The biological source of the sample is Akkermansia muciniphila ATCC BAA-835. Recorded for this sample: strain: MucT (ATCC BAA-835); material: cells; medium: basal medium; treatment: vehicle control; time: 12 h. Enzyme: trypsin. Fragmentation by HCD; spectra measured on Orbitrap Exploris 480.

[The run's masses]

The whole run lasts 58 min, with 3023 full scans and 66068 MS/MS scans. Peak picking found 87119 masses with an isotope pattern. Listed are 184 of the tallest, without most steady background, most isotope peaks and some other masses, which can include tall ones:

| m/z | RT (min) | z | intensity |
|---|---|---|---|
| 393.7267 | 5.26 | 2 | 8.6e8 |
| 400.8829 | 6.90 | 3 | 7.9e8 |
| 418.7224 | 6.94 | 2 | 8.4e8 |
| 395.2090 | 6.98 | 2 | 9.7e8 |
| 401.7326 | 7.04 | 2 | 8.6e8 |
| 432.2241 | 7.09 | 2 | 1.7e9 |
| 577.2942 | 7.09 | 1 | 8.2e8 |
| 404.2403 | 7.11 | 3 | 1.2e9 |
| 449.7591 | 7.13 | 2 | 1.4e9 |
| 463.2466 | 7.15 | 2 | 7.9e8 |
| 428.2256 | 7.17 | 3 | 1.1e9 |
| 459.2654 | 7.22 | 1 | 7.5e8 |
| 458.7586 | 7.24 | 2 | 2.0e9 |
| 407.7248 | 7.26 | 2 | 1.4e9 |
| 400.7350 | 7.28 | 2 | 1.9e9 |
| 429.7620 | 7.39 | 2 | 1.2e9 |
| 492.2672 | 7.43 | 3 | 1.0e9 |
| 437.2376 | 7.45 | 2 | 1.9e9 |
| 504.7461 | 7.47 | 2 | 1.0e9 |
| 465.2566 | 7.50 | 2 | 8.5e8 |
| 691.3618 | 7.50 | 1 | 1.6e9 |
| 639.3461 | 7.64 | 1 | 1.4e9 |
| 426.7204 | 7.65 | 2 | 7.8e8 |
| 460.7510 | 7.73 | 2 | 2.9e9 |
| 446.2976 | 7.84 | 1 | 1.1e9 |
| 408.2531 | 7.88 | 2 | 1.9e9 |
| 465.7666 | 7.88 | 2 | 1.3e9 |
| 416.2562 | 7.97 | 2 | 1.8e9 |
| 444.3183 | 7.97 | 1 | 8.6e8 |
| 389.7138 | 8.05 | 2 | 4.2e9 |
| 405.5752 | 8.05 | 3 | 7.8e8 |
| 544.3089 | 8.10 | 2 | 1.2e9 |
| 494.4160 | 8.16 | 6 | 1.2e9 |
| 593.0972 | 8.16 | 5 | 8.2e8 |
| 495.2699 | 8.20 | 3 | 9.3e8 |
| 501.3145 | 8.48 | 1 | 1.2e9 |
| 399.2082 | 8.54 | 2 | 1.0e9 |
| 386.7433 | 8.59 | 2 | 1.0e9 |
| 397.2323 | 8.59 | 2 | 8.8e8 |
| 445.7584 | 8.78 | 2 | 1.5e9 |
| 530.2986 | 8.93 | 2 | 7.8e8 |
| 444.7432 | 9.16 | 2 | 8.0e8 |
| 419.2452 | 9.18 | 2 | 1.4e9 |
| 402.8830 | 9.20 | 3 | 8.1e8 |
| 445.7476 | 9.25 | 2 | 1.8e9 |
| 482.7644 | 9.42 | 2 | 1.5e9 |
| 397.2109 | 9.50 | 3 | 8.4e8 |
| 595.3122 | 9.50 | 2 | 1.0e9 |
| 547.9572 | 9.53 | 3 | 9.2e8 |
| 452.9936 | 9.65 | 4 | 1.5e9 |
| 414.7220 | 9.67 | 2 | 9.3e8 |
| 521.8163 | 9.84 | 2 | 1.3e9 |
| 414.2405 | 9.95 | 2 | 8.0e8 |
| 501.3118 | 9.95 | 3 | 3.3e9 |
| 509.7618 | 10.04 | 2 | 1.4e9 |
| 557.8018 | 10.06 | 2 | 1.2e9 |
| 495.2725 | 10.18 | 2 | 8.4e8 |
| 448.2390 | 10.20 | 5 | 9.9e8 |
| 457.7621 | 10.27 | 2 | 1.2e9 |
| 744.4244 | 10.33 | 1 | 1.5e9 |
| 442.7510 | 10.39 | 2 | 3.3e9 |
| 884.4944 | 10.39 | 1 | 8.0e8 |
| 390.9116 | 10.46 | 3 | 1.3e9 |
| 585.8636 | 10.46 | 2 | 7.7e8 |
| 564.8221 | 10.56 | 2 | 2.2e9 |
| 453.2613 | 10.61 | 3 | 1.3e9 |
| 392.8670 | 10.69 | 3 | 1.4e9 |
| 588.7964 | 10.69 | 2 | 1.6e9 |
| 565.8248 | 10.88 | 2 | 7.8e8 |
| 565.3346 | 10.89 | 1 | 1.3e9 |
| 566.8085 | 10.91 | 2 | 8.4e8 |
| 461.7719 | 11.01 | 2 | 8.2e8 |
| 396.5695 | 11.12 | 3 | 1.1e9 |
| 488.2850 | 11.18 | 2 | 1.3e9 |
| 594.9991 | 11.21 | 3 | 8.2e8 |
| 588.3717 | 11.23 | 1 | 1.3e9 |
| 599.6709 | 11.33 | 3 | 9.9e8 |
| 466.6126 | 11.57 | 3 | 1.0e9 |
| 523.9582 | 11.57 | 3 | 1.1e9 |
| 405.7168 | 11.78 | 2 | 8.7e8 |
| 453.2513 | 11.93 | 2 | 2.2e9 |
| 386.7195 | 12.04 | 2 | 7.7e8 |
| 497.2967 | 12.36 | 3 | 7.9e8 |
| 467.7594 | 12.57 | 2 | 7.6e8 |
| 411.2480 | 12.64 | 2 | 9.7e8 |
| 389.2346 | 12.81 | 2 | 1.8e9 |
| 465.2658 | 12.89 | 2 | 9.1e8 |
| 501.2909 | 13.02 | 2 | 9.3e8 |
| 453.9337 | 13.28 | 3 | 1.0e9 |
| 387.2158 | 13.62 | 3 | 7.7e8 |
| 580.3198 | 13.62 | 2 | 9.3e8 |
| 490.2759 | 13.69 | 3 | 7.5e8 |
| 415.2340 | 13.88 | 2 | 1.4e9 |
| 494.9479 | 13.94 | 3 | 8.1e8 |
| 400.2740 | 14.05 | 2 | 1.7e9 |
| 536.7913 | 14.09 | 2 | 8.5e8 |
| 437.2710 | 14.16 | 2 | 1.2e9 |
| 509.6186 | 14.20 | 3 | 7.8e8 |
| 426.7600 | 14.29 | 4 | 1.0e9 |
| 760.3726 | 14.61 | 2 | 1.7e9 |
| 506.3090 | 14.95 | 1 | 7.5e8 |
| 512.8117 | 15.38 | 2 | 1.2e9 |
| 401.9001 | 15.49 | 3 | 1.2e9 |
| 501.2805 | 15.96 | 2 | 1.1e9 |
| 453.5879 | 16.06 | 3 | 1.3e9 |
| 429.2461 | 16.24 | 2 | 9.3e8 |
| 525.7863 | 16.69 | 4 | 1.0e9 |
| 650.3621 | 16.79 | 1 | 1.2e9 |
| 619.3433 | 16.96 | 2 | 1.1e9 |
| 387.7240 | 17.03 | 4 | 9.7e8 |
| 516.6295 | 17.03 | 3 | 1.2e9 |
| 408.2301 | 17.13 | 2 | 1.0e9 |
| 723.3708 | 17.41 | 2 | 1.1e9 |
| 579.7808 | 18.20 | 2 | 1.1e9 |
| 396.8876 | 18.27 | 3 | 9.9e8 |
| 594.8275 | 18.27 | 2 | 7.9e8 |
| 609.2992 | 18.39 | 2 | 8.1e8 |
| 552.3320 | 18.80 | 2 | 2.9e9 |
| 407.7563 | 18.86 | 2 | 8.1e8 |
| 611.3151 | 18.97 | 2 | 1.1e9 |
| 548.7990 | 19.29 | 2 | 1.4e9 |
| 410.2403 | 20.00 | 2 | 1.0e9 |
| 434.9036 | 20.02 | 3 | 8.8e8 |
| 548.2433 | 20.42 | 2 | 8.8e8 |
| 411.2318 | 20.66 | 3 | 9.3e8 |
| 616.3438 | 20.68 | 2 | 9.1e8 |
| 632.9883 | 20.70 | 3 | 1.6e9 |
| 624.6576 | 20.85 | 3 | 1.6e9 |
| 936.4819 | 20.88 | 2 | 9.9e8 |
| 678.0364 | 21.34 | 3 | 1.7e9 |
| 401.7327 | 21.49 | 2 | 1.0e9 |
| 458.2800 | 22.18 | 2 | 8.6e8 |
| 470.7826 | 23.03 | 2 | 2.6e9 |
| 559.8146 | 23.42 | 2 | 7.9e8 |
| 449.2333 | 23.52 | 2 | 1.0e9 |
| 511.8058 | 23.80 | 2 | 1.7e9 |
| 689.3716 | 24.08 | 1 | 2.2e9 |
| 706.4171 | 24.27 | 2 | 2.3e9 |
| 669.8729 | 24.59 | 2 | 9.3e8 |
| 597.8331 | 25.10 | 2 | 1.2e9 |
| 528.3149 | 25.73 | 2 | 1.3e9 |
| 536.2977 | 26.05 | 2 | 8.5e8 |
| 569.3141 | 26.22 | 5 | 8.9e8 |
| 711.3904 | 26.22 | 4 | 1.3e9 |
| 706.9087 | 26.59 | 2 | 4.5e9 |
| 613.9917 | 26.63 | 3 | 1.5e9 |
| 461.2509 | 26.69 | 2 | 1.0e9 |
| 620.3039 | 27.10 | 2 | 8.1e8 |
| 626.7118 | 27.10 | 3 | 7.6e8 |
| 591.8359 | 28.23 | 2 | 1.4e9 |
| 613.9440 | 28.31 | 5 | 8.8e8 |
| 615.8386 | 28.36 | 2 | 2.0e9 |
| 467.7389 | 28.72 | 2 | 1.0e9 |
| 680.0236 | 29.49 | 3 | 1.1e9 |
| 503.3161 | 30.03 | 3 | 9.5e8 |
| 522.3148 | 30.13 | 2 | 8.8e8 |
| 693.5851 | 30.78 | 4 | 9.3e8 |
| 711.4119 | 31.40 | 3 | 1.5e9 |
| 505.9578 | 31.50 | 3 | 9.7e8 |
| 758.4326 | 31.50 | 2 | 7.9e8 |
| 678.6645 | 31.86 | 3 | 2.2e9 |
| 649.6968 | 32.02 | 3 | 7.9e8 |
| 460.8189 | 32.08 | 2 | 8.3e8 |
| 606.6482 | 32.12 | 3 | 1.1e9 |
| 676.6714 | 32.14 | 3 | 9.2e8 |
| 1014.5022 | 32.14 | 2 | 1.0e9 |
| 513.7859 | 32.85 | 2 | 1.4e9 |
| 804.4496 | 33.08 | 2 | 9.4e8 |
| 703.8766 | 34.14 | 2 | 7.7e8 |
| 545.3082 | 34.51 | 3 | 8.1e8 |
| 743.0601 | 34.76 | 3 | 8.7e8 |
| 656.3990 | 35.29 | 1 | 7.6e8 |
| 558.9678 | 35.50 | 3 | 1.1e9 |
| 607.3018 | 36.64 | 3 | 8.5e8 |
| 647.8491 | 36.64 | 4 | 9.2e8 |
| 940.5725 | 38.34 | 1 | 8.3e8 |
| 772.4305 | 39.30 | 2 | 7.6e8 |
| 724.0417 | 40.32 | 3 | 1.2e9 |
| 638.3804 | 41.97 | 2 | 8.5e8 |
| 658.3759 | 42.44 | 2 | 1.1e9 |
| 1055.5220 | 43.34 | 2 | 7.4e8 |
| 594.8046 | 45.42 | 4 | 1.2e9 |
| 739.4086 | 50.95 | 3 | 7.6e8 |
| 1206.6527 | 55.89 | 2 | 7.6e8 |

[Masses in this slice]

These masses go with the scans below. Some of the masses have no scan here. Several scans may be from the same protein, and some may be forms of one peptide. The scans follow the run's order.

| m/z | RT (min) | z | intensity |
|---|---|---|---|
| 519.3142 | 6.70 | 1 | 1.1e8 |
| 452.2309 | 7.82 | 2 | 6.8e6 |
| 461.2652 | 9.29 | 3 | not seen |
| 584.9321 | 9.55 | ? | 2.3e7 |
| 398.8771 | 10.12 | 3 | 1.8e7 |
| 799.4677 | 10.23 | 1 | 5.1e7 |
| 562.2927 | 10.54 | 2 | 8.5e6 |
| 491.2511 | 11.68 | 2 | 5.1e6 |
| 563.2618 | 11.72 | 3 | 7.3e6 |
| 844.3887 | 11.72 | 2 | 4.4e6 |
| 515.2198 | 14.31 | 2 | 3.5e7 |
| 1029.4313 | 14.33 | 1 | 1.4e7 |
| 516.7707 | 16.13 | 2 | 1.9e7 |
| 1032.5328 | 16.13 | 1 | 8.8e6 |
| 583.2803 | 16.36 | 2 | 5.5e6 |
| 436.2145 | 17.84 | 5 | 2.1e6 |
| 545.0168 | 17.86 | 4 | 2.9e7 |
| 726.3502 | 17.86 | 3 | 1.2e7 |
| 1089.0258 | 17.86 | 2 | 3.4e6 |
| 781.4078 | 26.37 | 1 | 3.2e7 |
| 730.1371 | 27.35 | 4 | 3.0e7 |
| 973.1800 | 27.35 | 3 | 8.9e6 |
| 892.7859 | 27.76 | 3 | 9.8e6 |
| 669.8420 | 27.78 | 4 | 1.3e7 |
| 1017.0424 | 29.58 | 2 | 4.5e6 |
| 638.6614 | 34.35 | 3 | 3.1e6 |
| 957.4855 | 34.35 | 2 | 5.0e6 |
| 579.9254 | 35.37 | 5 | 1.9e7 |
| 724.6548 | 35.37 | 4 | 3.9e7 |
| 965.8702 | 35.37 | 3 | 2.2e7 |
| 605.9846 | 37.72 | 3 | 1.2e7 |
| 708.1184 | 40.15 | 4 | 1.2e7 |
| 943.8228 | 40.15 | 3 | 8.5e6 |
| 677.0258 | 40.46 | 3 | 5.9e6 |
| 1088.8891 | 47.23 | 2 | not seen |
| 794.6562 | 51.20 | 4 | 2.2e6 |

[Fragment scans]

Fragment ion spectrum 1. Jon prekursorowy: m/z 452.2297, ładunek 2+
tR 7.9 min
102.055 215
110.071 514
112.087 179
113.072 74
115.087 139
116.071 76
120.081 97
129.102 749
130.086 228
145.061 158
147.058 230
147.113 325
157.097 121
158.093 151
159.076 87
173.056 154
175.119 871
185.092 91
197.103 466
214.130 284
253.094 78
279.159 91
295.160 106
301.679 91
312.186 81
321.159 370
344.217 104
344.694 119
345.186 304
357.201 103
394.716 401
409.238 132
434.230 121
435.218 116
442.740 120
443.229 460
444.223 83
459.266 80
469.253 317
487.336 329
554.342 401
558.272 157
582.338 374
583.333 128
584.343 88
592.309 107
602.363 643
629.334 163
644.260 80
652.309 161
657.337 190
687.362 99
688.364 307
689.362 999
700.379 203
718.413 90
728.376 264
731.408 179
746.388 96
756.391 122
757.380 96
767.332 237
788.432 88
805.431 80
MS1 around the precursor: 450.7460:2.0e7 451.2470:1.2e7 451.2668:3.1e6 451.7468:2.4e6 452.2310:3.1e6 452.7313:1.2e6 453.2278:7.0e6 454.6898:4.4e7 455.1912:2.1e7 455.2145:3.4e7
Call: DGEDARLK, 99%
Annotation: 147.113 y1 +K | 487.336 y4 +ARL | 602.363 y5 +D | 731.408 y6 +E | 788.432 y7 +G | 394.716 y7++ | 173.056 b2 +DG | 644.260 b6 | 129.102 y1-H2O | 130.086 y1-NH3 | 584.343 y5-H2O | 357.201 y6-H2O++ | 145.061 a2 | 443.229 precursor-H2O++ | 102.055 imm. E | 112.087 imm. R-NH3

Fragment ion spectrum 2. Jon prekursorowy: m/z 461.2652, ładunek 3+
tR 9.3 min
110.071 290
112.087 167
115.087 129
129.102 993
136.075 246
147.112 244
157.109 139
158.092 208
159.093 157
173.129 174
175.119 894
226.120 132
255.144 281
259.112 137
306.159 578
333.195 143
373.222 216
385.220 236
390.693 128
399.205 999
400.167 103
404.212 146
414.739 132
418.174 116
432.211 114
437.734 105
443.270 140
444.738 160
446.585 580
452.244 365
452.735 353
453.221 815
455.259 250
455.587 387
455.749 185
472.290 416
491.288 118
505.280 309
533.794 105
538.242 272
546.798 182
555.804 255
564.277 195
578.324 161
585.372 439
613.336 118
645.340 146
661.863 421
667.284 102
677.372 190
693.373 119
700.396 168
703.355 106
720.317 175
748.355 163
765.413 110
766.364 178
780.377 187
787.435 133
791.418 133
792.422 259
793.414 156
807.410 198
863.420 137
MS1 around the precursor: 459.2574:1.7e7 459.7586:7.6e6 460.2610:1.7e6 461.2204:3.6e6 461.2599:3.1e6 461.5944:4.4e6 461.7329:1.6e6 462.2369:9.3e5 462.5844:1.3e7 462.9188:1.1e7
Call: RRPGQSDIVTPR, 90%
Annotation: 175.119 y1 +R | 373.222 y3 +TP | 472.290 y4 +V | 585.372 y5 +I | 700.396 y6 +D | 787.435 y7 +S | 613.336 y11++ | 157.109 b2++ +RR | 399.205 b7++ | 455.749 b8++ +I | 505.280 b9++ +V | 555.804 b10++ +T | 158.092 y1-NH3 | 255.144 y2-NH3 | 385.220 y7-H2O++ | 578.324 b5-NH3 | 780.377 b7-NH3 | 390.693 b7-NH3++ | 546.798 b10-H2O++ | 455.259 precursor-H2O+++ | 455.587 precursor-NH3+++ | 112.087 imm. R-NH3

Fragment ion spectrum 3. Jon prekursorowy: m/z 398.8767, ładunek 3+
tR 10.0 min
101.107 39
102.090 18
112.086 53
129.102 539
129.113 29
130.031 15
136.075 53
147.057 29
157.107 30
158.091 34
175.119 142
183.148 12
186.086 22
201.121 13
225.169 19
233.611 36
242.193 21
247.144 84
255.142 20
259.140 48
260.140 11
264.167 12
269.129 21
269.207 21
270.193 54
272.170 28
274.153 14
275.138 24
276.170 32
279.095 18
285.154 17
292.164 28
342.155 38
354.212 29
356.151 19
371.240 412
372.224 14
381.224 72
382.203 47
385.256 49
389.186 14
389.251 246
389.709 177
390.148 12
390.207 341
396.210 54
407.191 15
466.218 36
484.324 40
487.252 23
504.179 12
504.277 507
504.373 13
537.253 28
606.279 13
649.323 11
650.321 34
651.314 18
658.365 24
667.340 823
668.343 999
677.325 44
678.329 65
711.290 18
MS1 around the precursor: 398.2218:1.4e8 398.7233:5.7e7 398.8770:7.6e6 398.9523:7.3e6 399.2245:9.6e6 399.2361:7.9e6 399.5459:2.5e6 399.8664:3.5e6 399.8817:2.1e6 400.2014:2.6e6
Call: GRHDAC[Propionamide]VLPR, 40%
Annotation: 175.119 y1 +R | 272.170 y2 +P | 385.256 y3 +L | 484.324 y4 +V | 658.365 y5 +C[Propionamide] | 466.218 b4 | 233.611 b4++ | 537.253 b5 +A | 269.129 b5++ | 711.290 b6 +C[Propionamide] | 356.151 b6++ | 157.107 y1-H2O | 158.091 y1-NH3 | 255.142 y2-NH3 | 112.086 imm. R-NH3 | 129.113 imm. R

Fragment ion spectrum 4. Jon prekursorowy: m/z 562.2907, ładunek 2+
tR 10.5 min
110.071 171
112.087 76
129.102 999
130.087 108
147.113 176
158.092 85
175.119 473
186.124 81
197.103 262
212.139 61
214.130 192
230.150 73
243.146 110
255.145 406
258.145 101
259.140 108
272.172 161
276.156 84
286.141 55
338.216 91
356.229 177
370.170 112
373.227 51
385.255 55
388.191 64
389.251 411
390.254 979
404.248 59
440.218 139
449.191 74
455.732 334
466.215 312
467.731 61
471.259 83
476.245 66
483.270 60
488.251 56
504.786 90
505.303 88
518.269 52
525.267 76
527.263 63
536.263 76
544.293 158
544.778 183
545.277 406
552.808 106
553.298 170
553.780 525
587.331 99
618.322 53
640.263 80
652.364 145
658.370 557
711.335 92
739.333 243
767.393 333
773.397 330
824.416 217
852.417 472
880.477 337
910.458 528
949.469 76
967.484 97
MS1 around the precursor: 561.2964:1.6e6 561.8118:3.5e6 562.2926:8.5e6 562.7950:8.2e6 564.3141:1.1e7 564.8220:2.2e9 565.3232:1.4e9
Call: GRHDACVLPR, 90%
Annotation: 175.119 y1 +R | 272.172 y2 +P | 385.255 y3 +L | 587.331 y5 +CV | 658.370 y6 +A | 773.397 y7 +D | 910.458 y8 +H | 455.732 y8++ | 214.130 b2 +GR | 466.215 b4 +HD | 640.263 b6 +AC | 739.333 b7 +V | 370.170 b7++ | 852.417 b8 +L | 949.469 b9 +P | 158.092 y1-NH3 | 255.145 y2-NH3 | 525.267 y9-NH3++ | 197.103 b2-NH3 | 449.191 b4-NH3 | 711.335 a7 | 824.416 a8 | 553.780 precursor-NH3++ | 110.071 imm. H | 112.087 imm. R-NH3

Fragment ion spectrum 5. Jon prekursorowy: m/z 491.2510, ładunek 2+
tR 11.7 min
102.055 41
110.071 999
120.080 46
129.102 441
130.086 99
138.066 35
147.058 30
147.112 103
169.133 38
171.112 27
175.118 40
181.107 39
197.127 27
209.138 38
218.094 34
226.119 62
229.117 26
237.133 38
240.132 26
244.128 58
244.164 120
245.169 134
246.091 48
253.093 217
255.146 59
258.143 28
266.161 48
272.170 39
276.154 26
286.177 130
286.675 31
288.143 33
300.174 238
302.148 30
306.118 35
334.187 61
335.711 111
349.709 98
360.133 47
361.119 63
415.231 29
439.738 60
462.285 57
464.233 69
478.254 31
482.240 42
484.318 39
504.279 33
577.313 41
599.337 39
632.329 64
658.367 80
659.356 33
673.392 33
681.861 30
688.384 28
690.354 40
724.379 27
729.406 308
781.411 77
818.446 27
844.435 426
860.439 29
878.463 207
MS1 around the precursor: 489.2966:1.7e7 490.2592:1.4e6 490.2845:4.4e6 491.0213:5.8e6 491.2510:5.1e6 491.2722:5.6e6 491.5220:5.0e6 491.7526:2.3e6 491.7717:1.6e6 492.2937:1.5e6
Call: HDAC[Propionamide]VLPR, 90%
Annotation: 175.118 y1 +R | 272.170 y2 +P | 484.318 y4 +VL | 658.367 y5 +C[Propionamide] | 729.406 y6 +A | 844.435 y7 +D | 253.093 b2 +HD | 255.146 y2-NH3 | 306.118 b3-H2O | 482.240 precursor-H2O++ | 218.094 internal AC[Propionamide]-CO | 246.091 internal AC[Propionamide] | 110.071 imm. H

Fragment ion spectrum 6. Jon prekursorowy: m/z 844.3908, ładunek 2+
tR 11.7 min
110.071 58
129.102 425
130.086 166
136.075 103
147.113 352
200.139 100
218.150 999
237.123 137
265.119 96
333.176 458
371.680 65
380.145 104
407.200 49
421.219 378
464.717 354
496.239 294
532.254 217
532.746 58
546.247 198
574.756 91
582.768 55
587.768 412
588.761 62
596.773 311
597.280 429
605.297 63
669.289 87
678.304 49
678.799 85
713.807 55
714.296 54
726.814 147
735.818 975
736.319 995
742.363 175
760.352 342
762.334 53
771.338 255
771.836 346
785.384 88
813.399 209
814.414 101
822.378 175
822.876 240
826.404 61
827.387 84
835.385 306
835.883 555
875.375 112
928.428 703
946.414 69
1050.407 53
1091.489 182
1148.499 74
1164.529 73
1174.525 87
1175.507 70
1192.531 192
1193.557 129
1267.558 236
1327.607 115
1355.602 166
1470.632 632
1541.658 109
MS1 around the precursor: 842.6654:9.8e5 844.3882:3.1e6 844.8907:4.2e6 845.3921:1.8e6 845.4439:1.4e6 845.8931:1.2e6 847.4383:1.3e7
Call: TYRPSHADYTYDAK, 99%
Annotation: 147.113 y1 +K | 218.150 y2 +A | 333.176 y3 +D | 496.239 y4 +Y | 760.352 y6 +YT | 875.375 y7 +D | 946.414 y8 +A | 1267.558 y11 +PSH | 265.119 b2 +TY | 421.219 b3 +R | 605.297 b5 +PS | 742.363 b6 +H | 813.399 b7 +A | 407.200 b7++ | 928.428 b8 +D | 464.717 b8++ | 1091.489 b9 +Y | 546.247 b9++ | 1192.531 b10 +T | 596.773 b10++ | 1355.602 b11 +Y | 678.304 b11++ | 1470.632 b12 +D | 735.818 b12++ | 1541.658 b13 +A | 771.338 b13++ | 129.102 y1-H2O | 130.086 y1-NH3 | 200.139 y2-H2O | 1174.525 b10-H2O | 1175.507 b10-NH3 | 587.768 b10-H2O++ | 726.814 b12-H2O++ | 762.334 b13-H2O++ | 237.123 a2 | 1327.607 a11 | 835.385 precursor-H2O++ | 380.145 internal DYT | 110.071 imm. H | 136.075 imm. Y | 597.280 b10++ isotope | 736.319 b12++ isotope | 771.836 b13++ isotope | 835.883 precursor-H2O++ isotope

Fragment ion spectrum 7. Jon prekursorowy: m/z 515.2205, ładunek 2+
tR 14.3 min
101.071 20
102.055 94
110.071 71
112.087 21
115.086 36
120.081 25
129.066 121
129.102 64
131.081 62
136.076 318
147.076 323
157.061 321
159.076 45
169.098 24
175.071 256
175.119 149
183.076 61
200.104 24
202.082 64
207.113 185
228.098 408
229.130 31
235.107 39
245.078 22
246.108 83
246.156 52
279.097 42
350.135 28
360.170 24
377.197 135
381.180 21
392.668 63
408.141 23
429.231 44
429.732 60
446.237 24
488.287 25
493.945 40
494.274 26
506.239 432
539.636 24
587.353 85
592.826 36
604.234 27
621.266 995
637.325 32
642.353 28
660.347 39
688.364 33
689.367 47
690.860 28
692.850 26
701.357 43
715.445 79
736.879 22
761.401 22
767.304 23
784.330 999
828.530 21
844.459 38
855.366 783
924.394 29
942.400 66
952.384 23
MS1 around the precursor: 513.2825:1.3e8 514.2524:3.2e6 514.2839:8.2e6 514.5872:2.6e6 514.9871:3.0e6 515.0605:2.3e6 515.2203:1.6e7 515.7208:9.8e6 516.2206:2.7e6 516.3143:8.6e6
Call: SSAYDEMAR, 99%
Annotation: 175.119 y1 +R | 246.156 y2 +A | 377.197 y3 +M | 506.239 y4 +E | 621.266 y5 +D | 784.330 y6 +Y | 392.668 y6++ | 855.366 y7 +A | 942.400 y8 +S | 175.071 b2 +SS | 246.108 b3 +A | 229.130 y2-NH3 | 360.170 y3-NH3 | 604.234 y5-NH3 | 767.304 y6-NH3 | 924.394 y8-H2O | 157.061 b2-H2O | 228.098 b3-H2O | 147.076 a2 | 131.081 internal SA-CO | 159.076 internal SA | 207.113 internal AY-CO | 235.107 internal AY | 245.078 internal DE | 279.097 internal YD | 350.135 internal AYD | 408.141 internal YDE | 102.055 imm. E | 112.087 imm. R-NH3 | 136.076 imm. Y

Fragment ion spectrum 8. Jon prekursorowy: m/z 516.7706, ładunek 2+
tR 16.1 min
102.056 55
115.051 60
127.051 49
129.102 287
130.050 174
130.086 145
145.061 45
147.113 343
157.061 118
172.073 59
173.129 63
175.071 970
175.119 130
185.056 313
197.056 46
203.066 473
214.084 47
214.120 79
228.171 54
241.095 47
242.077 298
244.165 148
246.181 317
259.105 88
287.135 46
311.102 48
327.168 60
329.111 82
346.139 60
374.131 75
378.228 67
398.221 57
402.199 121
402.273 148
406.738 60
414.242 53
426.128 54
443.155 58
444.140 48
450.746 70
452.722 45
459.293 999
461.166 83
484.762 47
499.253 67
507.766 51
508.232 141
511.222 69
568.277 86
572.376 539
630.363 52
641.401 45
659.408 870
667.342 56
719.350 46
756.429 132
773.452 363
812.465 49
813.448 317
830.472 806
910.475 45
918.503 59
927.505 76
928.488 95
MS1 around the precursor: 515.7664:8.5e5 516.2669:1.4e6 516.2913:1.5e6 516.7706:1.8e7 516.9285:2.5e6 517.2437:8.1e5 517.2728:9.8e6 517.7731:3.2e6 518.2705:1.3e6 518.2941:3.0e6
Call: DSGNSLGGVVK, 99%
Annotation: 147.113 y1 +K | 246.181 y2 +V | 402.273 y4 +GV | 459.293 y5 +G | 572.376 y6 +L | 659.408 y7 +S | 773.452 y8 +N | 830.472 y9 +G | 203.066 b2 +DS | 374.131 b4 +GN | 461.166 b5 +S | 129.102 y1-H2O | 130.086 y1-NH3 | 228.171 y2-H2O | 641.401 y7-H2O | 756.429 y8-NH3 | 378.228 y8-H2O++ | 812.465 y9-H2O | 813.448 y9-NH3 | 406.738 y9-H2O++ | 450.746 y10-NH3++ | 185.056 b2-H2O | 242.077 b3-H2O | 443.155 b5-H2O | 444.140 b5-NH3 | 175.071 a2 | 507.766 precursor-H2O++ | 115.051 internal GG | 127.051 internal SG-H2O | 145.061 internal SG | 172.073 internal GN | 214.120 internal GGV | 241.095 internal SGN-H2O | 259.105 internal SGN

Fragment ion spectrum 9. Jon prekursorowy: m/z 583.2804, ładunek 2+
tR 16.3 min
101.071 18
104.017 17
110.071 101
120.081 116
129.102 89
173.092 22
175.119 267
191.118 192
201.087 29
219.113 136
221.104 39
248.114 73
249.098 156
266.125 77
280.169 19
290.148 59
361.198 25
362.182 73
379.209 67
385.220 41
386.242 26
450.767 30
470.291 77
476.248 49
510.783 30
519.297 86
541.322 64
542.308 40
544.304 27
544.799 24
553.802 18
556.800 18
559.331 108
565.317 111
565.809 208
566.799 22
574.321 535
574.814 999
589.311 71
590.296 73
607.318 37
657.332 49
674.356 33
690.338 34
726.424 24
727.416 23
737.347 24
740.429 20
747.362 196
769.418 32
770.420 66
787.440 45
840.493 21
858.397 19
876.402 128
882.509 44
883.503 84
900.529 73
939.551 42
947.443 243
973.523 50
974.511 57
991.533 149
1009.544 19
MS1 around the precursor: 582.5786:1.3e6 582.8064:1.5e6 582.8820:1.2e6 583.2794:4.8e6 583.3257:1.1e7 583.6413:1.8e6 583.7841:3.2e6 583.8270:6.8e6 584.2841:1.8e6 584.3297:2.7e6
Call: AFAEGDVETAR, 99%
Annotation: 175.119 y1 +R | 476.248 y4 +ETA | 690.338 y6 +DV | 747.362 y7 +G | 876.402 y8 +E | 947.443 y9 +A | 219.113 b2 +AF | 290.148 b3 +A | 858.397 y8-H2O | 191.118 a2 | 120.081 imm. F
Probable co-eluting peptide: QHLLDLRDR (2+), giving 266.125 b2 | 379.209 b3 | 559.331 y4 | 607.318 b5 | 674.356 y5 | 787.440 y6 | 900.529 y7 | 991.533 b8

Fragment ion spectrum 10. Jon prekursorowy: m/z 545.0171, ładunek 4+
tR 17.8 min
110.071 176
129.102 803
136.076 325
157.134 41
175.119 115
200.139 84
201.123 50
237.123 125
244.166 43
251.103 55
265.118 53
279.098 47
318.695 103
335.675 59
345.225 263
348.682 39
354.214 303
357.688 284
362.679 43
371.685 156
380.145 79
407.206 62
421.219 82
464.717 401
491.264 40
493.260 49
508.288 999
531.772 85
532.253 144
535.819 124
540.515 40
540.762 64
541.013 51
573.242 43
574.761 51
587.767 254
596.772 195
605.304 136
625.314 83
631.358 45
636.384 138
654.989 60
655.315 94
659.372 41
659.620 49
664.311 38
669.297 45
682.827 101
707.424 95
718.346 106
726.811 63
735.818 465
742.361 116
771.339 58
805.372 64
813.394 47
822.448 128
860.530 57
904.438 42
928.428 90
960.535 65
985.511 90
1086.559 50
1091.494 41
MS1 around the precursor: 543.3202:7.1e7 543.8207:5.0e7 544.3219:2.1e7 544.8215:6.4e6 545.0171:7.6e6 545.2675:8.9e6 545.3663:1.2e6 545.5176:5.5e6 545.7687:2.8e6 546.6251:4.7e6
Against scan 6, this peptide measures about 489.27 Da heavier. Recurring here: that scan's b7, b7++, b8, b8++, b9, b10++, b12++ and b13++. Moved by the same mass: scan 6's y1 to 636.384 (y5 here), y2 to 707.424 (y6 here), y3 to 822.448 (y7 here), y4 to 985.511 (y8 here).
Call: TYRPSHADYTYDAKYGIR, 99%
Annotation: 175.119 y1 +R | 345.225 y3 +GI | 508.288 y4 +Y | 636.384 y5 +K | 318.695 y5++ | 707.424 y6 +A | 354.214 y6++ | 822.448 y7 +D | 985.511 y8 +Y | 493.260 y8++ | 1086.559 y9 +T | 625.314 y10++ +Y | 682.827 y11++ +D | 718.346 y12++ +A | 265.118 b2 +TY | 421.219 b3 +R | 605.304 b5 +PS | 742.361 b6 +H | 371.685 b6++ | 813.394 b7 +A | 407.206 b7++ | 928.428 b8 +D | 464.717 b8++ | 1091.494 b9 +Y | 596.772 b10++ +T | 735.818 b12++ +YD | 771.339 b13++ +A | 491.264 y4-NH3 | 362.679 b6-H2O++ | 587.767 b10-H2O++ | 669.297 b11-H2O++ | 726.811 b12-H2O++ | 237.123 a2 | 540.515 precursor-H2O++++ | 540.762 precursor-NH3++++ | 200.139 internal AK | 251.103 internal DY-CO | 279.098 internal DY | 380.145 internal DYT | 110.071 imm. H | 136.076 imm. Y | 541.013 precursor-NH3++++ isotope

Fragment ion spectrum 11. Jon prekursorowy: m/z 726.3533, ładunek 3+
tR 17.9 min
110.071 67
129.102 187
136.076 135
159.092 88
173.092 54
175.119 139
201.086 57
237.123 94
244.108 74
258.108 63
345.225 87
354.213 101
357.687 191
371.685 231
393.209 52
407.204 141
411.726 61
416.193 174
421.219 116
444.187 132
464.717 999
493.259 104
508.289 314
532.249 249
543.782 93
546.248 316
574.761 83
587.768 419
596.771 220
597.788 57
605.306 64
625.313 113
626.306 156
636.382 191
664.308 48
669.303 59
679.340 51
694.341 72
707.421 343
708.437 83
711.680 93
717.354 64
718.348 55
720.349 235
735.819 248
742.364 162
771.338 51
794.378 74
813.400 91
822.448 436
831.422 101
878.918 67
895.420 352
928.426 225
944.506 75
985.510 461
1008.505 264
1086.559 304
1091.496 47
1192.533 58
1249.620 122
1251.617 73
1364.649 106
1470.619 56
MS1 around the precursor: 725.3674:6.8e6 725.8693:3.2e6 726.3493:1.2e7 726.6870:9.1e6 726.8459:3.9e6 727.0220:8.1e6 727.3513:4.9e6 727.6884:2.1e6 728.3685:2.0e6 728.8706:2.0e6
The same neutral mass as scan 10, in a different charge state and at about the same time. Shared peaks include that scan's y6, y6++, y7, y8, y8++, y9, y10++ and y12++.
Call: TYRPSHADYTYDAKYGIR, 99%
Annotation: 175.119 y1 +R | 345.225 y3 +GI | 508.289 y4 +Y | 636.382 y5 +K | 707.421 y6 +A | 354.213 y6++ | 822.448 y7 +D | 411.726 y7++ | 985.510 y8 +Y | 493.259 y8++ | 1086.559 y9 +T | 543.782 y9++ | 1249.620 y10 +Y | 625.313 y10++ | 1364.649 y11 +D | 718.348 y12++ +A | 878.918 y15++ +PSH | 421.219 b3 +TYR | 605.306 b5 +PS | 742.364 b6 +H | 371.685 b6++ | 813.400 b7 +A | 407.204 b7++ | 928.426 b8 +D | 464.717 b8++ | 1091.496 b9 +Y | 546.248 b9++ | 1192.533 b10 +T | 596.771 b10++ | 1470.619 b12 +YD | 735.819 b12++ | 771.338 b13++ +A | 587.768 b10-H2O++ | 669.303 b11-H2O++ | 237.123 a2 | 720.349 precursor-H2O+++ | 110.071 imm. H | 136.076 imm. Y

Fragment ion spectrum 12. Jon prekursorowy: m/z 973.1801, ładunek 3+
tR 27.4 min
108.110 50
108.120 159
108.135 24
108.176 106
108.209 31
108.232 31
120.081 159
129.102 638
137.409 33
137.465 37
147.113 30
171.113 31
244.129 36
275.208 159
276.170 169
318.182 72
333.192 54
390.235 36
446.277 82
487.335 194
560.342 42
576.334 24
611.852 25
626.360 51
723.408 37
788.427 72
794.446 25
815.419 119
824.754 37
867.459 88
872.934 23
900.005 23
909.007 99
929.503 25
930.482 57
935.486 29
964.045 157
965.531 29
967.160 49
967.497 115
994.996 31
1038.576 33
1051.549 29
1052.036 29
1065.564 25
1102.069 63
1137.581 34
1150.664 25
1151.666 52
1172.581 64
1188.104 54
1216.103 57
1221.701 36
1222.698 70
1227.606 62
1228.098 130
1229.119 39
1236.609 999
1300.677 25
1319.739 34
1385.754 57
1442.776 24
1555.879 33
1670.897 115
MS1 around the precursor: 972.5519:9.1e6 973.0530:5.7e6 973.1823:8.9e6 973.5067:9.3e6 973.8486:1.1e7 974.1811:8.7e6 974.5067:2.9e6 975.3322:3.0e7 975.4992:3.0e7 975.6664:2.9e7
Against scan 1, this peptide measures about 2014.07 Da heavier. The peaks in common include scan 1's y1, y4 and y7.
Call: IGFKPTATLMIDQQTVNRDGEDARLK, 99%
Annotation: 147.113 y1 +K | 487.335 y4 +ARL | 788.427 y7 +GED | 815.419 y14++ | 872.934 y15++ +D | 994.996 y17++ +MI | 1102.069 y19++ +TL | 1137.581 y20++ +A | 1188.104 y21++ +T | 1300.677 y23++ +KP | 867.459 y23+++ | 935.486 y25+++ +GF | 171.113 b2 +IG | 318.182 b3 +F | 446.277 b4 +K | 1065.564 b19++ | 1216.103 b22++ +GED | 129.102 y1-H2O | 626.360 b6-H2O | 967.497 precursor-NH3+++ | 276.170 internal FK | 333.192 internal GFK | 120.081 imm. F

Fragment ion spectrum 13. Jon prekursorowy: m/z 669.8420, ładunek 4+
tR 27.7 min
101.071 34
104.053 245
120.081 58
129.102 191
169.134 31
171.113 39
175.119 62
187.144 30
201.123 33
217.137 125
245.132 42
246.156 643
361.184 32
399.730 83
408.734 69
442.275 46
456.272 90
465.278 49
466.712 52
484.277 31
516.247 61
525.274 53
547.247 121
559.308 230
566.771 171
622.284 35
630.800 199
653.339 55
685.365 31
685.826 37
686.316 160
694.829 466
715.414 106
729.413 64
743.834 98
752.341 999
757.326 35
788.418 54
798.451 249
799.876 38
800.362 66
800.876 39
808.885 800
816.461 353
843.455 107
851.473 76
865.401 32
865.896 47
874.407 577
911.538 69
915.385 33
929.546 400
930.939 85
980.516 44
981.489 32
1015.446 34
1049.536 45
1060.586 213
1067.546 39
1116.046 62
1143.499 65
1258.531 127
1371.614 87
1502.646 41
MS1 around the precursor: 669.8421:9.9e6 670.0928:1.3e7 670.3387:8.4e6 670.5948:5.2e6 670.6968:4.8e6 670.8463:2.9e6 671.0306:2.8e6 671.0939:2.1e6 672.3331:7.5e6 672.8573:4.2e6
Relative to scan 12, the neutral mass is about 241.18 Da lighter. Recurring here: that scan's b2. Shifted by that mass, divided by the ion's charge: that scan's y4 to 246.156 (y2 here), y7 to 547.247 (y5 here), y14++ to 694.829 (y12++ here), y15++ to 752.341 (y13++ here), y17++ to 874.407 (y15++ here).
Call: IGFKPTATLMIDQQTVNRDGEDAR, 99%
Annotation: 175.119 y1 +R | 246.156 y2 +A | 361.184 y3 +D | 547.247 y5 +GE | 466.712 y8++ +NRD | 516.247 y9++ +V | 566.771 y10++ +T | 630.800 y11++ +Q | 694.829 y12++ +Q | 752.341 y13++ +D | 808.885 y14++ +I | 874.407 y15++ +M | 930.939 y16++ +L | 1116.046 y20++ | 171.113 b2 +IG | 715.414 b7 | 816.461 b8 +T | 408.734 b8++ | 929.546 b9 +L | 465.278 b9++ | 1060.586 b10 +M | 800.362 y7-H2O | 915.385 y8-NH3 | 622.284 y11-NH3++ | 1371.614 y12-NH3 | 685.826 y12-H2O++ | 686.316 y12-NH3++ | 743.834 y13-NH3++ | 799.876 y14-H2O++ | 865.401 y15-H2O++ | 865.896 y15-NH3++ | 798.451 b8-H2O | 399.730 b8-H2O++ | 911.538 b9-H2O | 456.272 b9-H2O++ | 201.123 internal TV | 217.137 internal LM-CO | 245.132 internal LM | 484.277 internal PTATL | 101.071 imm. Q | 104.053 imm. M | 120.081 imm. F
Probable co-eluting peptide: AGVRPGDVVESVNGIPLDSK (3+), giving 559.308 y5 | 653.339 b7 | 729.413 y7 | 843.455 y8 | 851.473 b9 | 980.516 b10 | 1067.546 b11

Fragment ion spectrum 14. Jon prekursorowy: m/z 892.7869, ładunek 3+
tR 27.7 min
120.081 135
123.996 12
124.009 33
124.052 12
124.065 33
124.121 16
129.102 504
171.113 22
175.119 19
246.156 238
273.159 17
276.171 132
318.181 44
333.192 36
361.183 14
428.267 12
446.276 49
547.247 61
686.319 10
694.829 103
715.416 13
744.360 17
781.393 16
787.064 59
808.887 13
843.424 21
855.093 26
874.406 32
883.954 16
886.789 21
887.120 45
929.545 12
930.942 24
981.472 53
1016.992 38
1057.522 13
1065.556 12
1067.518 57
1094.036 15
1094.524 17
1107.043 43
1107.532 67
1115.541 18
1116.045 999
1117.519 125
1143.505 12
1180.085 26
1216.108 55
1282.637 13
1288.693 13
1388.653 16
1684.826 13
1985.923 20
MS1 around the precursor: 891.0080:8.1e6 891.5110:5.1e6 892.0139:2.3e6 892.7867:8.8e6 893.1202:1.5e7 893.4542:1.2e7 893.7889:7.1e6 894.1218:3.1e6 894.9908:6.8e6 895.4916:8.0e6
The same neutral mass as scan 13, at another charge and at about the same time. The peaks in common include that scan's y2, y3, y5, y12++, y14++, y15++, y16++ and y20++.
Call: IGFKPTATLMIDQQTVNRDGEDAR, 99%
Annotation: 175.119 y1 +R | 246.156 y2 +A | 361.183 y3 +D | 547.247 y5 +GE | 1388.653 y12 | 694.829 y12++ | 808.887 y14++ +ID | 874.406 y15++ +M | 930.942 y16++ +L | 981.472 y17++ +T | 1016.992 y18++ +A | 1067.518 y19++ +T | 1116.045 y20++ +P | 1180.085 y21++ +K | 787.064 y21+++ | 855.093 y23+++ +GF | 171.113 b2 +IG | 318.181 b3 +F | 446.276 b4 +K | 715.416 b7 +PTA | 929.545 b9 +TL | 1288.693 b12 +MID | 1065.556 b19++ | 1216.108 b22++ +GED | 686.319 y12-NH3++ | 1107.043 y20-H2O++ | 1107.532 y20-NH3++ | 428.267 b4-H2O | 886.789 precursor-H2O+++ | 276.171 internal FK | 333.192 internal GFK | 120.081 imm. F | 887.120 precursor-H2O+++ isotope

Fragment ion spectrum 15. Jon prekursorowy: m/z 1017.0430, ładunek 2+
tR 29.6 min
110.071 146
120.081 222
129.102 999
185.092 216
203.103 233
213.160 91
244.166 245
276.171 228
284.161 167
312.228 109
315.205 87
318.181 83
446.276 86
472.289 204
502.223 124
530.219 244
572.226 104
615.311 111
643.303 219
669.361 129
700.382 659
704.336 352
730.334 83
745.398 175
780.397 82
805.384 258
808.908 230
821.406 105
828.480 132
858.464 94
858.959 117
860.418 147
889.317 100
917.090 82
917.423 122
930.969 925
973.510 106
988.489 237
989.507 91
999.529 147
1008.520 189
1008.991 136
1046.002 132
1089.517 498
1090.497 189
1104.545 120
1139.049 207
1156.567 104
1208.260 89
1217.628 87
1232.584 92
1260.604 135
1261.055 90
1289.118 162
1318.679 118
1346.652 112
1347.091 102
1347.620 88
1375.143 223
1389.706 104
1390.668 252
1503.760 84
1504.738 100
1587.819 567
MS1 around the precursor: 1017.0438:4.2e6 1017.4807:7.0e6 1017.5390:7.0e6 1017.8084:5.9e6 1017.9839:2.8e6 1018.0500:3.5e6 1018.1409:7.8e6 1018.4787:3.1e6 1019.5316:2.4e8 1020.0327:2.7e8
Compared with scan 14, the neutral mass is about 643.27 Da lighter. The peaks in common include scan 14's b3 and b4. Moved by the same mass, divided by the ion's charge: scan 14's y12 to 745.398 (y6 here), y21++ to 858.464 (y15++ here).
Call: IGFKPTATLMIDQQTVNR, 99%
Annotation: 745.398 y6 | 860.418 y7 +D | 973.510 y8 +I | 1104.545 y9 +M | 1217.628 y10 +L | 1318.679 y11 +T | 1389.706 y12 +A | 1587.819 y14 +PT | 858.464 y15++ +K | 318.181 b3 +IGF | 446.276 b4 +K | 1008.520 precursor-NH3++ | 120.081 imm. F | 858.959 y15++ isotope
Probable co-eluting peptide: MNFHLSFTTGNNPEQAPK (2+), giving 244.166 y2 | 315.205 y3 | 530.219 b4 | 643.303 b5 | 669.361 y6 | 730.334 b6 | 1156.567 y11 | 1390.668 y13

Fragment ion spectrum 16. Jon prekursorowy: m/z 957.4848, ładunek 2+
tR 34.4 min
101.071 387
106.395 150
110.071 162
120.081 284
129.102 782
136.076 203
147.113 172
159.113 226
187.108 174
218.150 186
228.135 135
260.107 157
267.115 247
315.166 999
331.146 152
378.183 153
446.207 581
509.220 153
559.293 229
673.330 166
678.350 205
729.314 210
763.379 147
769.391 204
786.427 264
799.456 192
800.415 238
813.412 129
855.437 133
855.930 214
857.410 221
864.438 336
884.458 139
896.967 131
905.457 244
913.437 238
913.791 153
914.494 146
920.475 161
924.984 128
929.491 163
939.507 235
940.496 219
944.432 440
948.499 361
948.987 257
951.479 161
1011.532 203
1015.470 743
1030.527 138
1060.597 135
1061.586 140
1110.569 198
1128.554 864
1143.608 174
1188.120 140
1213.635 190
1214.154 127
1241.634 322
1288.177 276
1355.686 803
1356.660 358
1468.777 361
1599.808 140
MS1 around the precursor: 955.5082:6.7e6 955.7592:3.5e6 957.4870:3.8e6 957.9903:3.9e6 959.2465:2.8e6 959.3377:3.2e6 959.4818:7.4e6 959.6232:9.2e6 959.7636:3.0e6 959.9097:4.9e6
Call: SVQMINILASKGYMGCAK, 99%
Annotation: 147.113 y1 +K | 218.150 y2 +A | 378.183 y4 +GC | 509.220 y5 +M | 729.314 y7 +GY | 857.410 y8 +K | 944.432 y9 +S | 1015.470 y10 +A | 1128.554 y11 +L | 1241.634 y12 +I | 1355.686 y13 +N | 678.350 y13++ | 1468.777 y14 +I | 1599.808 y15 +M | 800.415 y15++ | 864.438 y16++ +Q | 187.108 b2 +SV | 315.166 b3 +Q | 446.207 b4 +M | 559.293 b5 +I | 673.330 b6 +N | 786.427 b7 +I | 129.102 y1-H2O | 855.437 y16-H2O++ | 855.930 y16-NH3++ | 905.457 y17-NH3++ | 769.391 b7-NH3 | 159.113 a2 | 948.499 precursor-H2O++ | 948.987 precursor-NH3++ | 228.135 internal VQ | 260.107 internal QM | 101.071 imm. Q | 136.076 imm. Y

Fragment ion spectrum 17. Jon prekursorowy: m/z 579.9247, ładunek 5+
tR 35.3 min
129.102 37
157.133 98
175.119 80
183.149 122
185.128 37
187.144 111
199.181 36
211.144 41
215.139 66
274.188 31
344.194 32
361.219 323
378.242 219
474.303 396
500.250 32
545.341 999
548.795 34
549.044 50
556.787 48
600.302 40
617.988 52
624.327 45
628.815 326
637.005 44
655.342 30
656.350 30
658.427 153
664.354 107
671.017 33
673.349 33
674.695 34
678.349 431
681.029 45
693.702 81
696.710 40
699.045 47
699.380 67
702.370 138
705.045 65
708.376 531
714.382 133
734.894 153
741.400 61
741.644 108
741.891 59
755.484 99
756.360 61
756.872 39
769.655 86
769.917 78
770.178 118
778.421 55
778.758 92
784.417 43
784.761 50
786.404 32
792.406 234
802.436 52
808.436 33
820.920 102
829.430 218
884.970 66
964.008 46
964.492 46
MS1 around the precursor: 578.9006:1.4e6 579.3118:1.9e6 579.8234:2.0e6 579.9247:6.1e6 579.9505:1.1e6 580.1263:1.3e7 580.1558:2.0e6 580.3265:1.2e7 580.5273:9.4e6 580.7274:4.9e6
Call: REEDRAEILSGVLDGKTLGTPIAISVR, 99%
Annotation: 175.119 y1 +R | 274.188 y2 +V | 361.219 y3 +S | 474.303 y4 +I | 545.341 y5 +A | 658.427 y6 +I | 755.484 y7 +P | 378.242 y7++ | 500.250 b8++ | 556.787 b9++ +L | 600.302 b10++ +S | 628.815 b11++ +G | 678.349 b12++ +V | 734.894 b13++ +L | 792.406 b14++ +D | 820.920 b15++ +G | 884.970 b16++ +K | 714.382 b20+++ | 784.417 b22+++ +PI | 344.194 y3-NH3 | 157.133 internal IA-CO | 183.149 internal PI-CO | 185.128 internal IA | 187.144 internal TL-CO | 211.144 internal PI | 215.139 internal TL

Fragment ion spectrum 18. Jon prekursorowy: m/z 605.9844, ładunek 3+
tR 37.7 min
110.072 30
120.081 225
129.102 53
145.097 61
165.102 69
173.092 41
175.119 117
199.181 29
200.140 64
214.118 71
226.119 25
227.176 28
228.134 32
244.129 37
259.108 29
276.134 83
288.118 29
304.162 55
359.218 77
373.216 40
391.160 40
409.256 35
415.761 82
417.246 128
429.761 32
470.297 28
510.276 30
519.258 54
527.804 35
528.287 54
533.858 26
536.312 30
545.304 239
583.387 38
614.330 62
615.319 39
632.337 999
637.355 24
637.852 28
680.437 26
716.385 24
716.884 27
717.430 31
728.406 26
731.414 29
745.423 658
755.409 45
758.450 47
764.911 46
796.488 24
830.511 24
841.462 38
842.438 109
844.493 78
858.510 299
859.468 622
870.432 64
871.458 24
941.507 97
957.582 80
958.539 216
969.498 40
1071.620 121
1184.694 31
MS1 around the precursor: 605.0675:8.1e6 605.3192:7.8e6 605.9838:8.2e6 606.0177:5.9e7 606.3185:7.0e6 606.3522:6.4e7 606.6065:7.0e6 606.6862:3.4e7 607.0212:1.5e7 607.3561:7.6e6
Call: TADPSAAEAMIAAIKEAR, 90%
Annotation: 175.119 y1 +R | 758.450 y7 | 637.355 y12++ | 716.385 y14++ +SA | 764.911 y15++ +P | 510.276 y15+++ | 173.092 b2 +TA | 288.118 b3 +D | 145.097 a2 | 637.852 y12++ isotope | 716.884 y14++ isotope
Probable co-eluting peptide: FQDKILIVNLSQLER (3+), giving 276.134 b2 | 304.162 y2 | 391.160 b3 | 417.246 y3 | 519.258 b4 | 545.304 y4 | 632.337 b5 | 745.423 b6 | 858.510 b7 | 859.468 y7 | 957.582 b8 | 1071.620 b9 | 1184.694 y10

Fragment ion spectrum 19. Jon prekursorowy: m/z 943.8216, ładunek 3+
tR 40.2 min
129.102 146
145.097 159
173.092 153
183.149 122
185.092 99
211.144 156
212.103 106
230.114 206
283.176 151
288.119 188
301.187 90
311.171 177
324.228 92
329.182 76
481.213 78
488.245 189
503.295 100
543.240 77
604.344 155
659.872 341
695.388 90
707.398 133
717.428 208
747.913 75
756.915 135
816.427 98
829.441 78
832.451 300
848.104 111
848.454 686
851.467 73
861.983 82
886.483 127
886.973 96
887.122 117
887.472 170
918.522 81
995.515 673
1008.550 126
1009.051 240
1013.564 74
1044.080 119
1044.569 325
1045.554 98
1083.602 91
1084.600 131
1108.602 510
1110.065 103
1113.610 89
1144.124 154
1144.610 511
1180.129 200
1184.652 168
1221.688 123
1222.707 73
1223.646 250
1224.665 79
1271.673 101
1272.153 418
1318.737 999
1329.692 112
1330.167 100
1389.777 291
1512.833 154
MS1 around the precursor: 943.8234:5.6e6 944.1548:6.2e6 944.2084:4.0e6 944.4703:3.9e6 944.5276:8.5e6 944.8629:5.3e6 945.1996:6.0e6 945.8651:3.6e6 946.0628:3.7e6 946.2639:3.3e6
Compared with scan 18, the neutral mass is about 1013.51 Da heavier. Recurring here: that scan's b2 and b3. Shifted by that mass, divided by the ion's charge: scan 18's y12++ to 1144.124 (y23++ here), y15++ to 1271.673 (y26++ here).
Call: TADPSAAEAMIAAIKEARDSGNSLGGVVK, 90%
Annotation: 886.483 y18++ | 1008.550 y20++ +MI | 1044.080 y21++ +A | 1108.602 y22++ +E | 1144.124 y23++ +A | 1271.673 y26++ +PSA | 173.092 b2 +TA | 288.119 b3 +D | 543.240 b6 +PSA | 129.102 y1-H2O | 145.097 a2 | 1009.051 y20++ isotope
Probable co-eluting peptide: AGTVTEEKKPVTTVAPLLYDLTSLQR (3+), giving 230.114 b3 | 329.182 b4 | 503.295 y4 | 604.344 y5 | 717.428 y6 | 832.451 y7 | 995.515 y8 | 1221.688 y10 | 1318.737 y11 | 1389.777 y12 | 1512.833 b15

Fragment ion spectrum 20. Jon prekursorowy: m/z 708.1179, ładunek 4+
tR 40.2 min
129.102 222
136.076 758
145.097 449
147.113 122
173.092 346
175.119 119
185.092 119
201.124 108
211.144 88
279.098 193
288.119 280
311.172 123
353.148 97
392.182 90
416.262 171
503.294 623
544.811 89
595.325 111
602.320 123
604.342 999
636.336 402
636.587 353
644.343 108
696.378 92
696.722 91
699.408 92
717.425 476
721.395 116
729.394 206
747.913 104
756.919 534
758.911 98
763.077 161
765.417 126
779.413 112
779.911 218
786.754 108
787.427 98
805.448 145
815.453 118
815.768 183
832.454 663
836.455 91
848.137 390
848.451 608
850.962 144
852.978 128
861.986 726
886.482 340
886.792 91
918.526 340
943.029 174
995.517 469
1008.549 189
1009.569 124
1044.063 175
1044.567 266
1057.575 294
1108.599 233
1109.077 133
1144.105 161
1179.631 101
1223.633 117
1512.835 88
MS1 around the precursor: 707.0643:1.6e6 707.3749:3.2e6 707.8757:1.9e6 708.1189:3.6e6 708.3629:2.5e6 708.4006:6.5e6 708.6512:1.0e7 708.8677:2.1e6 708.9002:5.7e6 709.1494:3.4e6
The same neutral mass as scan 19, in a different charge state and at about the same time. Recurring here: that scan's b2, b3, y18++, y20++, y21++, y22++ and y23++.
Call: TADPSAAEAMIAAIKEARDSGNSLGGVVK, 99%
Annotation: 147.113 y1 +K | 758.911 y15++ | 815.453 y16++ +I | 850.962 y17++ +A | 886.482 y18++ +A | 943.029 y19++ +I | 1008.549 y20++ +M | 1044.063 y21++ +A | 696.378 y21+++ | 1108.599 y22++ +E | 1144.105 y23++ +A | 763.077 y23+++ | 1179.631 y24++ +A | 786.754 y24+++ | 815.768 y25+++ +S | 636.336 y26++++ +P | 173.092 b2 +TA | 288.119 b3 +D | 129.102 y1-H2O | 145.097 a2 | 636.587 y26++++ isotope | 1044.567 y21++ isotope
Probable co-eluting peptide: AGTVTEEKKPVTTVAPLLYDLTSLQR (4+), giving 175.119 y1 | 416.262 y3 | 503.294 y4 | 604.342 y5 | 717.425 y6 | 832.454 y7 | 995.517 y8 | 1512.835 b15

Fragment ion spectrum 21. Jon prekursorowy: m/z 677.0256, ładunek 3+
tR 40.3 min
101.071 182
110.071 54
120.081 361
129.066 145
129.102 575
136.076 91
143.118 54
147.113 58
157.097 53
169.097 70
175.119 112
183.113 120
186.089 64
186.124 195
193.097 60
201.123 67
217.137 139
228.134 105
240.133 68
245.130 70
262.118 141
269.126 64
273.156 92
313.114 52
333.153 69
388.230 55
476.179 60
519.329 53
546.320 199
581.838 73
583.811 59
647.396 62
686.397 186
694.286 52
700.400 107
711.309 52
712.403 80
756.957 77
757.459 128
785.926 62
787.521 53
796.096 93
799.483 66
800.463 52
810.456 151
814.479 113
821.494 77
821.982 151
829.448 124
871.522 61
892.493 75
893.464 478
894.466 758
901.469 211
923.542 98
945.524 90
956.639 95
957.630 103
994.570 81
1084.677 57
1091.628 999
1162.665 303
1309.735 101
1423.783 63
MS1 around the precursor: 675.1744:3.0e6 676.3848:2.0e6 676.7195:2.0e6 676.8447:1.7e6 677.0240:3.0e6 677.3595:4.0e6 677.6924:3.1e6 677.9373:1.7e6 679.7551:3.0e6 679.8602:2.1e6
Call: GAVGSSFNFAPALYQKLMK, 99%
Annotation: 147.113 y1 +K | 519.329 y4 +KLM | 647.396 y5 +Q | 810.456 y6 +Y | 923.542 y7 +L | 994.570 y8 +A | 1091.628 y9 +P | 546.320 y9++ | 1162.665 y10 +A | 581.838 y10++ | 1309.735 y11 +F | 1423.783 y12 +N | 712.403 y12++ | 785.926 y13++ +F | 829.448 y14++ +S | 901.469 y16++ +GS | 129.066 b2 +GA | 228.134 b3 +V | 129.102 y1-H2O | 101.071 a2 | 157.097 internal VG | 169.097 internal AP | 217.137 internal LM-CO | 240.133 internal APA | 245.130 internal LM | 262.118 internal FN | 333.153 internal NFA | 120.081 imm. F | 136.076 imm. Y

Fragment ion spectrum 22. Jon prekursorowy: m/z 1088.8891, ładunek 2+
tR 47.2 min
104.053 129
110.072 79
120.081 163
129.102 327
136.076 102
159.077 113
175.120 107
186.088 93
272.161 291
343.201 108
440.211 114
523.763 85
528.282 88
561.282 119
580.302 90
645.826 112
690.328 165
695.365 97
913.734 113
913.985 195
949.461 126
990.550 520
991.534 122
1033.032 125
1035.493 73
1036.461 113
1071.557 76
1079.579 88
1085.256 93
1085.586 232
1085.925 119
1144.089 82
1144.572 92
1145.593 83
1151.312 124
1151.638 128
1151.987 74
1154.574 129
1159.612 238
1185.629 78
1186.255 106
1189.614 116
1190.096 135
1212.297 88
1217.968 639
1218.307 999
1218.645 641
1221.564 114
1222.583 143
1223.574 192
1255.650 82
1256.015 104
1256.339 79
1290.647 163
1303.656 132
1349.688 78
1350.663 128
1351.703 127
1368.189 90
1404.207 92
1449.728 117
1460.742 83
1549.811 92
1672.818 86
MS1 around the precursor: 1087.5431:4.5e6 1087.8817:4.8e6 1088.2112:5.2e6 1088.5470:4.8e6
Call: unassigned
A peptide near this m/z would explain some peaks: SALANAENNAELSVDTLVVKSVMVDEGPTMR (3+), giving 159.077 b2 | 175.120 y1 | 272.161 b3 | 343.201 b4 | 561.282 y5 | 690.328 y6 | 1221.564 y11

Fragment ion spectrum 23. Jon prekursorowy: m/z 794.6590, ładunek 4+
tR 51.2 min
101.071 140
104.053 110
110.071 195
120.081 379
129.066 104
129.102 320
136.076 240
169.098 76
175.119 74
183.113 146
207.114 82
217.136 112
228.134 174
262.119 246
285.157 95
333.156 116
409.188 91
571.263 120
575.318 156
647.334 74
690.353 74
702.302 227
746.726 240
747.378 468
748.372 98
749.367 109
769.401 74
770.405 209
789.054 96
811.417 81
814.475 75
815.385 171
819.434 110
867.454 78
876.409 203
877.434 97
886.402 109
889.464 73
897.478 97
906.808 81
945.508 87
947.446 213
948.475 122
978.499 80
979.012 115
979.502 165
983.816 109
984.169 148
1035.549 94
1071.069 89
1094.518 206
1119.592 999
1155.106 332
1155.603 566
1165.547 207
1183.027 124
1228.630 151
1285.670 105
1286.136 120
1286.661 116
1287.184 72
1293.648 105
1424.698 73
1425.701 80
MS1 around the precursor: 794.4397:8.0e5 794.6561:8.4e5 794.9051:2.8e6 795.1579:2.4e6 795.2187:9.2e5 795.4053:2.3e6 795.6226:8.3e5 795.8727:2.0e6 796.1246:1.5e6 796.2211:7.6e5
Relative to scan 21, the neutral mass is about 1146.55 Da heavier. Shared peaks include that scan's b2 and b3. Shifted by that mass, divided by the ion's charge: that scan's y1 to 1293.648 (y12 here), y9++ to 1119.592 (y20++ here), y10++ to 1155.106 (y21++ here), y12++ to 1285.670 (y23++ here).
Call: GAVGSSFNFAPALYQKLMKAFAEGDVETAR, 90%
Annotation: 175.119 y1 +R | 575.318 y5 | 690.353 y6 +D | 747.378 y7 +G | 876.409 y8 +E | 947.446 y9 +A | 1094.518 y10 +F | 1165.547 y11 +A | 1293.648 y12 +K | 647.334 y12++ | 1424.698 y13 +M | 769.401 y14++ +L | 897.478 y16++ +QK | 979.012 y17++ +Y | 1035.549 y18++ +L | 1071.069 y19++ +A | 1119.592 y20++ +P | 746.726 y20+++ | 1155.106 y21++ +A | 770.405 y21+++ | 1228.630 y22++ +F | 819.434 y22+++ | 1285.670 y23++ +N | 129.066 b2 +GA | 228.134 b3 +V | 285.157 b4 +G | 811.417 b16-NH3++ | 867.454 b17-H2O++ | 101.071 a2 | 169.098 internal AP | 262.119 internal FN | 333.156 internal NFA | 409.188 internal FNF | 104.053 imm. M | 120.081 imm. F | 136.076 imm. Y | 1155.603 y21++ isotope | 1425.701 y13 isotope

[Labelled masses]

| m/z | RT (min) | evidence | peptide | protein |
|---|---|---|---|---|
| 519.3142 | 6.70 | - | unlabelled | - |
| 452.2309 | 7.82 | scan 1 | DGEDARLK | aroC |
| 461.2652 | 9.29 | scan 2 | RRPGQSDIVTPR | aroC |
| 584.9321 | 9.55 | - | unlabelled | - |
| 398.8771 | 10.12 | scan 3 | GRHDAC[Propionamide]VLPR (only a guess) | aroC, if the peptide is right |
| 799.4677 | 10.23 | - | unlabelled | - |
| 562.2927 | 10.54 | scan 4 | GRHDACVLPR | aroC |
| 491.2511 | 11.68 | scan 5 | HDAC[Propionamide]VLPR | aroC |
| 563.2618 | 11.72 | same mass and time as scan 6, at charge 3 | TYRPSHADYTYDAK | aroC |
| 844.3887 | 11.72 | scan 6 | TYRPSHADYTYDAK | aroC |
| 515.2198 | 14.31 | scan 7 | SSAYDEMAR | aroC |
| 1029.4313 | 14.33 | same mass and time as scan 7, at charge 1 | SSAYDEMAR | aroC |
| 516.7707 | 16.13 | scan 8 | DSGNSLGGVVK | aroC |
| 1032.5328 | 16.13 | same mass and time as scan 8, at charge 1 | DSGNSLGGVVK | aroC |
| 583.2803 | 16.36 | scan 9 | AFAEGDVETAR | Dihydrodipicolinate synthetase (B2UNP3) |
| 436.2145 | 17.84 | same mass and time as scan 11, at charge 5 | TYRPSHADYTYDAKYGIR | aroC |
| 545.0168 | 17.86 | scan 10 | TYRPSHADYTYDAKYGIR | aroC |
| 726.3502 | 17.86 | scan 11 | TYRPSHADYTYDAKYGIR | aroC |
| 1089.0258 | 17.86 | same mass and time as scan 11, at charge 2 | TYRPSHADYTYDAKYGIR | aroC |
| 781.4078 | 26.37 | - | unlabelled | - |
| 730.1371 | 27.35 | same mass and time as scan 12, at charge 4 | IGFKPTATLMIDQQTVNRDGEDARLK | aroC |
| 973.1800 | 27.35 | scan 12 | IGFKPTATLMIDQQTVNRDGEDARLK | aroC |
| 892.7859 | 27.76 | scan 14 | IGFKPTATLMIDQQTVNRDGEDAR | aroC |
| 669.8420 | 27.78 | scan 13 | IGFKPTATLMIDQQTVNRDGEDAR | aroC |
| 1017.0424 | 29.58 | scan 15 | IGFKPTATLMIDQQTVNR | aroC |
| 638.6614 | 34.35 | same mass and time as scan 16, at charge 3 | SVQMINILASKGYMGCAK | Dihydrodipicolinate synthetase (B2UNP3) |
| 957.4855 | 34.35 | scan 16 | SVQMINILASKGYMGCAK | Dihydrodipicolinate synthetase (B2UNP3) |
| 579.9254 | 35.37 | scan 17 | REEDRAEILSGVLDGKTLGTPIAISVR | aroC |
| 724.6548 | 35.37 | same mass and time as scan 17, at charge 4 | REEDRAEILSGVLDGKTLGTPIAISVR | aroC |
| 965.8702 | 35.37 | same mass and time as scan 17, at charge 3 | REEDRAEILSGVLDGKTLGTPIAISVR | aroC |
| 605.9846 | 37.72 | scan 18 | TADPSAAEAMIAAIKEAR | aroC |
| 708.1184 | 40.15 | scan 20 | TADPSAAEAMIAAIKEARDSGNSLGGVVK | aroC |
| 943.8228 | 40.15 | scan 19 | TADPSAAEAMIAAIKEARDSGNSLGGVVK | aroC |
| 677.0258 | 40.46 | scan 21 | GAVGSSFNFAPALYQKLMK | Dihydrodipicolinate synthetase (B2UNP3) |
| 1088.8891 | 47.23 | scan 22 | unlabelled | - |
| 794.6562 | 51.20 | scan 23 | GAVGSSFNFAPALYQKLMKAFAEGDVETAR | Dihydrodipicolinate synthetase (B2UNP3) |

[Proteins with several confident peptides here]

- Scans 1, 2, 4, 5, 6, 7, 8, 10, 11, 12, 13, 14, 15, 17, 18, 19 and 20: 14 peptides of Chorismate synthase (aroC, B2UNJ5). These scans cover residues 47-85, 91-117, 184-212, 298-323 and 326-335 of its 361 residues. Scan 3 may belong here too.
- Scans 9, 16, 21 and 23: 4 peptides of Dihydrodipicolinate synthetase (Amuc_1946, B2UNP3). These scans cover residues 210-239 and 245-262 of its 305 residues.